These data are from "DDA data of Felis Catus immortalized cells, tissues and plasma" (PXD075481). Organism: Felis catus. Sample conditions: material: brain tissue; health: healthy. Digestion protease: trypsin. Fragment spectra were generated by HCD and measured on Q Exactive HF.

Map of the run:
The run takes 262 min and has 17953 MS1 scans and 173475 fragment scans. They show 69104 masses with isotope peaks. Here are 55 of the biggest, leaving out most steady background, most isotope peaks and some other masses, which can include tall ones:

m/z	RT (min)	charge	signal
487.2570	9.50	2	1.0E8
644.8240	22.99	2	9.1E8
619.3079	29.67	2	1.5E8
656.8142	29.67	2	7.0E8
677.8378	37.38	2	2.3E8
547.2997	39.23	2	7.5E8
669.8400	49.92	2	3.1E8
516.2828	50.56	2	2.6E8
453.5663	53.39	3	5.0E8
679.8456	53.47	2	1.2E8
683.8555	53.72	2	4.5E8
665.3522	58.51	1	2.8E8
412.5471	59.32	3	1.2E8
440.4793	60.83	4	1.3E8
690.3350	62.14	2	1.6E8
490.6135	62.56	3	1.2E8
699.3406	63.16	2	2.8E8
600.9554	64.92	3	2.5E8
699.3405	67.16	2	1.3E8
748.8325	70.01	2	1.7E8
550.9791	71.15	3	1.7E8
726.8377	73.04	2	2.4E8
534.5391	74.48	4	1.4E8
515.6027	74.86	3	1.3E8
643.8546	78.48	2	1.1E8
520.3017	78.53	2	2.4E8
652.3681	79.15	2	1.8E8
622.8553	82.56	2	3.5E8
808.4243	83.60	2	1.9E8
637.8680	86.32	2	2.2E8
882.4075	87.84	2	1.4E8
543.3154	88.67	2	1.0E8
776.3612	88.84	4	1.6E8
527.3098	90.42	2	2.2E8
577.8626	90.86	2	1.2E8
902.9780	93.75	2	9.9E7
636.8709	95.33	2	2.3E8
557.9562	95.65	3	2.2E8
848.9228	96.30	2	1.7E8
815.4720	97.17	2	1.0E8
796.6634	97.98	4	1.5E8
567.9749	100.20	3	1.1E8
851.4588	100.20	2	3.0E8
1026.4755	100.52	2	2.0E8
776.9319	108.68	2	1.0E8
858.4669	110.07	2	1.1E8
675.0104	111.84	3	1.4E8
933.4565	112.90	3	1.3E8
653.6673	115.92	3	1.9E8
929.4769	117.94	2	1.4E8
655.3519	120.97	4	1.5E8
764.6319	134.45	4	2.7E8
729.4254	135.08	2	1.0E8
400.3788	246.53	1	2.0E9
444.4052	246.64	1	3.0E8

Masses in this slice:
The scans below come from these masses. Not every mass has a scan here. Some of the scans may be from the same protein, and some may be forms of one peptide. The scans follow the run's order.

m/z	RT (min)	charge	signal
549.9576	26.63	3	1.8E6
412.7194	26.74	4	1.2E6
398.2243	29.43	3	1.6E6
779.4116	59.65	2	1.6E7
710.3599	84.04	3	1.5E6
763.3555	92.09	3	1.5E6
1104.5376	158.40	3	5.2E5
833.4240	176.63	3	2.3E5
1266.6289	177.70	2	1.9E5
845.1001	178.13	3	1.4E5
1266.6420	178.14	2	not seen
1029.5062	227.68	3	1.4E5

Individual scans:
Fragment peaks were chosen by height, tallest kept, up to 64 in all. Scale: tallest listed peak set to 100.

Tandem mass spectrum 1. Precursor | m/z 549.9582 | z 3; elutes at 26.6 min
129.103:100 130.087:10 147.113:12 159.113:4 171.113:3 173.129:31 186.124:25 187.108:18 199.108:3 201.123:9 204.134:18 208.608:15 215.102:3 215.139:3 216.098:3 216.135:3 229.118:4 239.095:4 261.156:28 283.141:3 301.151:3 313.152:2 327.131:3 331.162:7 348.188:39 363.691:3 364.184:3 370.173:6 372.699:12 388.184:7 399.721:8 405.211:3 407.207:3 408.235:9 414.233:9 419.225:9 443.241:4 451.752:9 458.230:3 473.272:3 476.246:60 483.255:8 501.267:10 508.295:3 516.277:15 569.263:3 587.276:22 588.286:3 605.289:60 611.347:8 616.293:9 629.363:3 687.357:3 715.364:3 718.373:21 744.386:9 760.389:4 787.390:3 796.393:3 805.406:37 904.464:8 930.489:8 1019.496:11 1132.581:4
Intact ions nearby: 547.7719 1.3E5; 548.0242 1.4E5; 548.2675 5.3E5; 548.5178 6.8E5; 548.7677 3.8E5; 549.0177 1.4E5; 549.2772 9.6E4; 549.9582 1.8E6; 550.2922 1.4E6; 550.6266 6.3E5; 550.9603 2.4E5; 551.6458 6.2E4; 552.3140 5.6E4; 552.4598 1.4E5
Possible peptides:
#1 KSDGKIDVSIEGASGGK (99%)
Peak labels: {"147.113": "y1+", "204.134": "y2+", "261.156": "y3+", "348.188": "y4+", "419.225": "y5+", "476.246": "y6+", "605.289": "y7+", "718.373": "y8+", "805.406": "y9+", "1019.496": "y11+", "1132.581": "y12+", "760.389": "y16++", "216.135": "b2+", "331.162": "b3+", "388.184": "b4+", "516.277": "b5+", "629.363": "b6+", "744.386": "b7+", "372.699": "b7++", "930.489": "b9+", "129.103": "y1-H2O+", "130.087": "y1-NH3+", "186.124": "y2-H2O+", "187.108": "y2-NH3+", "587.276": "y7-H2O+", "787.390": "y9-H2O+", "199.108": "b2-NH3+", "313.152": "b3-H2O+", "370.173": "b4-H2O+", "611.347": "b6-H2O+", "363.691": "b7-H2O++", "364.184": "b7-NH3++", "173.129": "int. SI-CO", "201.123": "int. SI", "215.102": "int. DV", "216.098": "int. GAS", "229.118": "int. ID", "301.151": "int. DGK", "414.233": "int. DGKI"}

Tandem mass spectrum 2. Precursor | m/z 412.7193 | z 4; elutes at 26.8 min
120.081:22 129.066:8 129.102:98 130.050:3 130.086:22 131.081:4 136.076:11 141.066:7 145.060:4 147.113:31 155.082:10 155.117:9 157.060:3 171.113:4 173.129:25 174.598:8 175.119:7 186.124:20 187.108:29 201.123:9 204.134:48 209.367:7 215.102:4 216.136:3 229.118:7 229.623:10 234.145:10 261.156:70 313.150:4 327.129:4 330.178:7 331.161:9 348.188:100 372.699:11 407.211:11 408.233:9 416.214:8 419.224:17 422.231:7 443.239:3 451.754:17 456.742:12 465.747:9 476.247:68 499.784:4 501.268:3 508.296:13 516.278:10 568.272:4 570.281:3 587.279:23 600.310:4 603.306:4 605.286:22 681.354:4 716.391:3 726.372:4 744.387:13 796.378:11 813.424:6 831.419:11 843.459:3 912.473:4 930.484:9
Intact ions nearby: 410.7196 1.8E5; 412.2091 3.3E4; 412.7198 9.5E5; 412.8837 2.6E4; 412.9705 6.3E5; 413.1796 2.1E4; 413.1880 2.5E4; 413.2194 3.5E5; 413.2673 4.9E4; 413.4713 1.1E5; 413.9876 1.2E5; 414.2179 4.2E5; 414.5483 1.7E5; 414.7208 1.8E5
Same neutral mass as scan 1, at another charge and at about the same time. Recurring here: that scan's b9+, y1+, y2+, y3+, y4+, y5+, y6+ and y7+.
Possible peptides:
#1 KSDGKIDVSIEGASGGK (99%)
Peak labels: {"147.113": "y1+", "204.134": "y2+", "261.156": "y3+", "131.081": "y3++", "348.188": "y4+", "174.598": "y4++", "419.224": "y5+", "476.247": "y6+", "605.286": "y7+", "216.136": "b2+", "331.161": "b3+", "516.278": "b5+", "744.387": "b7+", "372.699": "b7++", "843.459": "b8+", "422.231": "b8++", "930.484": "b9+", "465.747": "b9++", "129.102": "y1-H2O+", "130.086": "y1-NH3+", "186.124": "y2-H2O+", "187.108": "y2-NH3+", "330.178": "y4-H2O+", "229.623": "y6-H2O++", "587.279": "y7-H2O+", "313.150": "b3-H2O+", "726.372": "b7-H2O+", "912.473": "b9-H2O+", "456.742": "b9-H2O++", "716.391": "a7+", "129.066": "int. GA", "145.060": "int. SG", "173.129": "int. SI-CO", "201.123": "int. SI", "215.102": "int. DV", "229.118": "int. ID"}

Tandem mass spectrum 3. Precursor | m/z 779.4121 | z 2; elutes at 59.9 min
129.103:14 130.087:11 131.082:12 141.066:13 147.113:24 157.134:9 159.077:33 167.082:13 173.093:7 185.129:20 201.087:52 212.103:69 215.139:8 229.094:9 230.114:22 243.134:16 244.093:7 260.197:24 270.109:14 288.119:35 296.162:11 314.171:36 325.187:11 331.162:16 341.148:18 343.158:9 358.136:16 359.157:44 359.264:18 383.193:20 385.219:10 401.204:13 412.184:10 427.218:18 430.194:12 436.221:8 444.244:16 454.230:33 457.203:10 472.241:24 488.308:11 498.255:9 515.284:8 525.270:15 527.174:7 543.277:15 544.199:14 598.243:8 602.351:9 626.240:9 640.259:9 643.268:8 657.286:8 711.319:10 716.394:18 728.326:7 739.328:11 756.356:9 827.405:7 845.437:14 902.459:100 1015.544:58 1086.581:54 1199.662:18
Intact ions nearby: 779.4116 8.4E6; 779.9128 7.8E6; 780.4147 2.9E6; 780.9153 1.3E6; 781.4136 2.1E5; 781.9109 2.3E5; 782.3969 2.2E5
Possible peptides:
#1 TQELALEVQGLGDGK (65%)
#2 TQELLAEVQGLGDGK (10%)
The order of two neighbouring residues is in doubt.
Peak labels (first sequence): {"147.113": "y1+", "902.459": "y9+", "1015.544": "y10+", "1086.581": "y11+", "1199.662": "y12+", "230.114": "b2+", "359.157": "b3+", "472.241": "b4+", "543.277": "b5+", "129.103": "y1-H2O+", "130.087": "y1-NH3+", "212.103": "b2-H2O+", "341.148": "b3-H2O+", "454.230": "b4-H2O+", "525.270": "b5-H2O+", "331.162": "a3+", "444.244": "a4+", "515.284": "a5+", "157.134": "int. LA-CO", "185.129": "int. LA", "215.139": "int. EL-CO", "243.134": "int. EL", "296.162": "int. ELA-H2O", "314.171": "int. ELA"}

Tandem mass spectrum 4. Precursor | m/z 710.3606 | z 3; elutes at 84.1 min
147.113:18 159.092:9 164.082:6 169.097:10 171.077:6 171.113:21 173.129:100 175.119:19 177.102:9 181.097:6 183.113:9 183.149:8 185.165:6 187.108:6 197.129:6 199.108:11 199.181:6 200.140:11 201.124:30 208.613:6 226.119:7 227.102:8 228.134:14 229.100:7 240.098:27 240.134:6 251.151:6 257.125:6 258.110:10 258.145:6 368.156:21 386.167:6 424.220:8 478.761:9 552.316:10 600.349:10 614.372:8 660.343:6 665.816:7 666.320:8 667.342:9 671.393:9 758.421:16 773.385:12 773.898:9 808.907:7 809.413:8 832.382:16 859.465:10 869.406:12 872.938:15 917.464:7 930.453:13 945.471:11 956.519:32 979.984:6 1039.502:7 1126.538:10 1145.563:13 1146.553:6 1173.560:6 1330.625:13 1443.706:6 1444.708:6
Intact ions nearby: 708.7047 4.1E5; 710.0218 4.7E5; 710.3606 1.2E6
Possible peptides:
#1 SIEQQVIGFSGLSDDKNYK via the M+1 peak (95%)
Peak labels: {"147.113": "y1+", "424.220": "y3+", "552.316": "y4+", "667.342": "y5+", "869.406": "y7+", "1039.502": "y9+", "1126.538": "y10+", "1330.625": "y12+", "665.816": "y12++", "1443.706": "y13+", "201.124": "b2+", "183.113": "b2-H2O+", "1444.708": "b14-NH3+", "173.129": "a2+", "240.134": "int. SGL-H2O", "258.145": "int. SGL", "368.156": "int. EQQ-H2O", "386.167": "int. EQQ", "666.320": "y12++ iso1"}

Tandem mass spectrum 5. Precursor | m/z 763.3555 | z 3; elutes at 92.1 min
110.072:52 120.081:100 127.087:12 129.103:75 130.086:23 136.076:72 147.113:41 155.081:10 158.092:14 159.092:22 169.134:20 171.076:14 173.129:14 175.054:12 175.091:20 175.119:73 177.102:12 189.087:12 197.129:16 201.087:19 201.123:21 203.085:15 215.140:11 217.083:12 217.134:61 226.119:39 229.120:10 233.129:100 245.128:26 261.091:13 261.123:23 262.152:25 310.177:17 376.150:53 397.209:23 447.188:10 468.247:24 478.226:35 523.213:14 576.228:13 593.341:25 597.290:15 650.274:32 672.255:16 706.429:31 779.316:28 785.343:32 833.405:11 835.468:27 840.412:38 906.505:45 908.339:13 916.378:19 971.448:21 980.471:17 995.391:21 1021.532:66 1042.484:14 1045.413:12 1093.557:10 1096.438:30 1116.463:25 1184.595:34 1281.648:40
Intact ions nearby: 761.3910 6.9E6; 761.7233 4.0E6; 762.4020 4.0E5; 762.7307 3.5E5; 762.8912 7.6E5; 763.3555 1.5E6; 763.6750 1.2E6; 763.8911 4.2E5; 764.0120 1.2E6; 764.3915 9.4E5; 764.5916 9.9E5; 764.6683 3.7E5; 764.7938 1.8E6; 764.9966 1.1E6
Possible peptides:
#1 EALKEFDFLVTSEEGDSESR (99%)
Peak labels: {"175.119": "y1+", "262.152": "y2+", "478.226": "y4+", "650.274": "y6+", "779.316": "y7+", "995.391": "y9+", "1096.438": "y10+", "201.087": "b2+", "833.405": "b7+", "980.471": "b8+", "1093.557": "b9+", "158.092": "y1-NH3+", "245.128": "y2-NH3+", "576.228": "y5-NH3+", "120.081": "immonium F"}
Looks chimeric with: GSSHSTDLMEAMAMGSVEASYK (3+, m/z 763.67): y1+ 147.113, y2+ 310.177, y3+ 397.209, y4+ 468.247, y5+ 597.290, b7+ 672.255, b8+ 785.343, y8+ 840.412, b9+ 916.378, y9+ 971.448, y10+ 1042.484, b11+ 1116.463

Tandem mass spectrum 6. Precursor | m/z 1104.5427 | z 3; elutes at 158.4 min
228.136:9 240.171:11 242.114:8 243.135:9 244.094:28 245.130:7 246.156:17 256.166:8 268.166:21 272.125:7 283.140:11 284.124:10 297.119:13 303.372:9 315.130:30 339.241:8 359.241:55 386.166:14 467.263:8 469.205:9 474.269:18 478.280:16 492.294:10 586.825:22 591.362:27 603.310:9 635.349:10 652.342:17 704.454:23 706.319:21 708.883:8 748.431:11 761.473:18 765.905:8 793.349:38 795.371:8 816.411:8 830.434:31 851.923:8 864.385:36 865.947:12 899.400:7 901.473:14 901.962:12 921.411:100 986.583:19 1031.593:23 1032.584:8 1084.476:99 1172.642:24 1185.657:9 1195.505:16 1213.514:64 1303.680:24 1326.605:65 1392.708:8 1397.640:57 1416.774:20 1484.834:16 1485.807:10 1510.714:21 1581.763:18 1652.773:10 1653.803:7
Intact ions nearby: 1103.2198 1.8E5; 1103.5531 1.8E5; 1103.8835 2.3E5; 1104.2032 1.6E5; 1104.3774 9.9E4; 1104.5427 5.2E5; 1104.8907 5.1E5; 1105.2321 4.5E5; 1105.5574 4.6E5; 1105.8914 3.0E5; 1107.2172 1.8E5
Possible peptides:
#1 VLGAHILGPGAGEMINEAALALEYGASCEDIAR (99%)
Peak labels: {"246.156": "y2+", "359.241": "y3+", "474.269": "y4+", "603.310": "y5+", "706.319": "y6+", "793.349": "y7+", "864.385": "y8+", "921.411": "y9+", "1084.476": "y10+", "1213.514": "y11+", "1326.605": "y12+", "1397.640": "y13+", "1510.714": "y14+", "1581.763": "y15+", "1652.773": "y16+", "478.280": "b5+", "591.362": "b6+", "704.454": "b7+", "761.473": "b8+", "986.583": "b11+", "1172.642": "b13+", "586.825": "b13++", "1303.680": "b14+", "652.342": "b14++", "1416.774": "b15+", "708.883": "b15++", "765.905": "b16++", "830.434": "b17++", "865.947": "b18++", "901.473": "b19++", "1195.505": "y11-H2O+", "228.136": "int. IN", "243.135": "int. LE", "244.094": "int. NE", "245.130": "int. MI", "256.166": "int. AAL", "268.166": "int. LGP", "272.125": "int. EAA", "283.140": "int. GPGA", "297.119": "int. NEA-H2O", "315.130": "int. NEA", "386.166": "int. NEAA"}

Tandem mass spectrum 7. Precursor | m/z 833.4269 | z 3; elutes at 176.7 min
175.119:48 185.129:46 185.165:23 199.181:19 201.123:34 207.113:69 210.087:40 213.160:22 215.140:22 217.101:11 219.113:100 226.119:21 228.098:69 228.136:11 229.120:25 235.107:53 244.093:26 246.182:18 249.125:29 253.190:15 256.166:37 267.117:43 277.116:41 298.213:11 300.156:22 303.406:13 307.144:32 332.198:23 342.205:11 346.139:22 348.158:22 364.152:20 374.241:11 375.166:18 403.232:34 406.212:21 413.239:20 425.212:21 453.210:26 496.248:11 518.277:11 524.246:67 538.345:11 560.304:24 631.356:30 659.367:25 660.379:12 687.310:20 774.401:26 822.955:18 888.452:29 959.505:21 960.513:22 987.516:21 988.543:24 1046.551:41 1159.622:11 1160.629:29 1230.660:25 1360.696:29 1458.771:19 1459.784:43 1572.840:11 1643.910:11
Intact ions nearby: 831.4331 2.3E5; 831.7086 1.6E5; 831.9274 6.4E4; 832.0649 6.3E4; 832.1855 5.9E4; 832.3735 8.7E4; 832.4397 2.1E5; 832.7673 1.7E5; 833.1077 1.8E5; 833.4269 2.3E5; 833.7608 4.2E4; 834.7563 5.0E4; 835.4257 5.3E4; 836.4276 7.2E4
Possible peptides: no peptide assigned

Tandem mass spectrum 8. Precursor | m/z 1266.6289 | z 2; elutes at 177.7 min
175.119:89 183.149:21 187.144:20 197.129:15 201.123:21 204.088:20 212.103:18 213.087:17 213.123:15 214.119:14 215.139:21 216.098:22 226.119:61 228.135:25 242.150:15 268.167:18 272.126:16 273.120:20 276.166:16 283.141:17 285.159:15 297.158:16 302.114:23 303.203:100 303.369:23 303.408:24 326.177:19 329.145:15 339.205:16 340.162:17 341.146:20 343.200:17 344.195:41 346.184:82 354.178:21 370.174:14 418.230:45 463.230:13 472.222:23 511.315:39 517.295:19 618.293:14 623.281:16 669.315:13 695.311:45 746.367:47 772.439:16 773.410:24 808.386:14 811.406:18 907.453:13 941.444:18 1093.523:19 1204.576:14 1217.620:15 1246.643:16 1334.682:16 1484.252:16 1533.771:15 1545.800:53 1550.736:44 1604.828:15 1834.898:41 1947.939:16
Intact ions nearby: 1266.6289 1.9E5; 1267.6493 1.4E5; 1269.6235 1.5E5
Possible peptides:
#1 AVWDILGNLSEIQGEVLSFDGNR (99%)
Peak labels: {"175.119": "y1+", "346.184": "y3+", "695.311": "y6+", "808.386": "y7+", "907.453": "y8+", "1093.523": "y10+", "1334.682": "y12+", "1550.736": "y14+", "1834.898": "y17+", "1947.939": "y18+", "472.222": "b4+", "1204.576": "y11-NH3+"}

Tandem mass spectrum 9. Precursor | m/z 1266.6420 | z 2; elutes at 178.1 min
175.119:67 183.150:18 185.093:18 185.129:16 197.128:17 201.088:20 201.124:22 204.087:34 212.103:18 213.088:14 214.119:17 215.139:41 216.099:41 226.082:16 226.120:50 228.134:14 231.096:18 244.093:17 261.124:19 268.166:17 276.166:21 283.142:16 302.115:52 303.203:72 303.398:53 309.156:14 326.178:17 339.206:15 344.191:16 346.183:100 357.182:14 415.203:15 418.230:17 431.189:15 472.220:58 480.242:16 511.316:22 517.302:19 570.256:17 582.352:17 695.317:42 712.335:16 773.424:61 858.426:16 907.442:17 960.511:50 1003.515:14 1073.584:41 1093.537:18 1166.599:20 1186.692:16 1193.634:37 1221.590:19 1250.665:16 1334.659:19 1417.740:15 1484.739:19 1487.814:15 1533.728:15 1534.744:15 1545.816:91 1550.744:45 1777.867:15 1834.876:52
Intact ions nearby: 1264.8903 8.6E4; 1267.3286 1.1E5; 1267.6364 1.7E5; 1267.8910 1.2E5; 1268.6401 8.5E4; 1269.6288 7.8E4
Same precursor as scan 8 and at about the same time. Recurring here: scan 8's b4+, y1+, y3+, y6+, y10+, y12+, y14+ and y17+.
Possible peptides:
#1 AVWDILGNLSEIQGEVLSFDGNR (90%)
Peak labels: {"175.119": "y1+", "346.183": "y3+", "695.317": "y6+", "1093.537": "y10+", "1221.590": "y11+", "1334.659": "y12+", "1550.744": "y14+", "1777.867": "y16+", "1834.876": "y17+", "472.220": "b4+", "1533.728": "y14-NH3+", "1534.744": "y14-NH3+ iso1"}

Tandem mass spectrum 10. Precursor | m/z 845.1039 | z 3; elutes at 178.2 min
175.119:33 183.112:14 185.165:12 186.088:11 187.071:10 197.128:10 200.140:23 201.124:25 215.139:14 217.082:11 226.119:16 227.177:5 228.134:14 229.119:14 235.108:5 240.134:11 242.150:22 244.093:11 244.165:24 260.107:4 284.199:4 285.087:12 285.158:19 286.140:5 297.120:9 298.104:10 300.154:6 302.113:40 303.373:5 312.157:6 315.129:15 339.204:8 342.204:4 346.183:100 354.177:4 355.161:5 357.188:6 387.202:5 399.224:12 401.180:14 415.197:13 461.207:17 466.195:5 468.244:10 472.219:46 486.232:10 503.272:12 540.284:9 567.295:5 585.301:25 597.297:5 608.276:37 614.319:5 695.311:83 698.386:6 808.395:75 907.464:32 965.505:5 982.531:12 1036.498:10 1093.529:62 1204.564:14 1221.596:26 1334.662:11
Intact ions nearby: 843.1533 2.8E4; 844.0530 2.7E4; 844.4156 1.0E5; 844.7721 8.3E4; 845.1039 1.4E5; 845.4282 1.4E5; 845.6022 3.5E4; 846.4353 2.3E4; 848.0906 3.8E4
Possible peptides:
#1 AVWDILGNLSEIQGEVLSFDGNR via the M+1 peak (98%)
Peak labels: {"175.119": "y1+", "346.183": "y3+", "461.207": "y4+", "608.276": "y5+", "695.311": "y6+", "808.395": "y7+", "907.464": "y8+", "1036.498": "y9+", "1093.529": "y10+", "1221.596": "y11+", "1334.662": "y12+", "357.188": "b3+", "472.219": "b4+", "585.301": "b5+", "698.386": "b6+", "982.531": "b9+", "1204.564": "y11-NH3+", "567.295": "b5-H2O+", "965.505": "b9-NH3+", "183.112": "int. LS-H2O", "186.088": "int. QG", "187.071": "int. GE", "200.140": "int. NL-CO", "201.124": "int. LS", "217.082": "int. SE", "227.177": "int. IL", "228.134": "int. NL", "229.119": "int. DI", "235.108": "int. SF", "242.150": "int. IQ", "284.199": "int. ILG", "286.140": "int. GEV", "297.120": "int. QGE-H2O", "302.113": "int. WD", "315.129": "int. QGE", "342.204": "int. DIL", "399.224": "int. DILG", "401.180": "int. VWD", "415.197": "int. WDI"}

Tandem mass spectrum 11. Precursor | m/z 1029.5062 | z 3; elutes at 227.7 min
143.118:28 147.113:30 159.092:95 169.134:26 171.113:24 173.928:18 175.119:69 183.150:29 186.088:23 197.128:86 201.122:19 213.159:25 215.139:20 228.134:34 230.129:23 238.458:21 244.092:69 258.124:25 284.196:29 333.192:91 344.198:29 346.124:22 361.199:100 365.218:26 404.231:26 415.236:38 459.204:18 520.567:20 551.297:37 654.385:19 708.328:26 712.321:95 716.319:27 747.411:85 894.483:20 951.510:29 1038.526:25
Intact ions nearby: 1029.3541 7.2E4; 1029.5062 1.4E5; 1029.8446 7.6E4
Possible peptides:
#1 WAAC[+57.0215]NIYSTLNEVAAALAESGFPVFAWK (90%)
Peak labels: {"147.113": "y1+", "333.192": "y2+", "404.231": "y3+", "551.297": "y4+", "747.411": "y6+", "894.483": "y7+", "951.510": "y8+", "258.124": "b2+", "716.319": "b6+", "230.129": "a2+", "344.198": "int. FPV", "415.236": "int. PVFA", "459.204": "int. AC[+57.0215]NI", "159.092": "immonium W"}

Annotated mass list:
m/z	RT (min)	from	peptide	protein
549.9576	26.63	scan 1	KSDGKIDVSIEGASGGK	DLD
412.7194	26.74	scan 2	KSDGKIDVSIEGASGGK	DLD
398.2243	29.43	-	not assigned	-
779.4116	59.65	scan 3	TQELALEVQGLGDGK (uncertain)	-
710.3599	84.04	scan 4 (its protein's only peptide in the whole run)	SIEQQVIGFSGLSDDKNYK via the M+1 peak	BAG5 (rests on one peptide)
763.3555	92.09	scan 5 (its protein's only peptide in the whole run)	EALKEFDFLVTSEEGDSESR	STRN (rests on one peptide)
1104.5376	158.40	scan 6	VLGAHILGPGAGEMINEAALALEYGASCEDIAR	DLD
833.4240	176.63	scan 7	not assigned	-
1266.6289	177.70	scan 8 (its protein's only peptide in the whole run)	AVWDILGNLSEIQGEVLSFDGNR	BAG5 (rests on one peptide)
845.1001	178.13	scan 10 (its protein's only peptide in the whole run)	AVWDILGNLSEIQGEVLSFDGNR via the M+1 peak	BAG5 (rests on one peptide)
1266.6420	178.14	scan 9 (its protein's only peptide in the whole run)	AVWDILGNLSEIQGEVLSFDGNR	BAG5 (rests on one peptide)
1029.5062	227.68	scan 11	WAAC[+57.0215]NIYSTLNEVAAALAESGFPVFAWK	AHCYL2

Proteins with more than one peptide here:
- Scans 1, 2 and 6: 2 peptides of Dihydrolipoyl dehydrogenase (DLD, A0ABI7X6D9). These scans cover residues 284-300 and 450-482 of its 509 residues.
- Scans 4, 8, 9 and 10: 2 peptides of BAG family molecular chaperone regulator 5 (BAG5, A0ABI7XE25). These scans cover residues 59-77 and 405-427 of its 484 residues.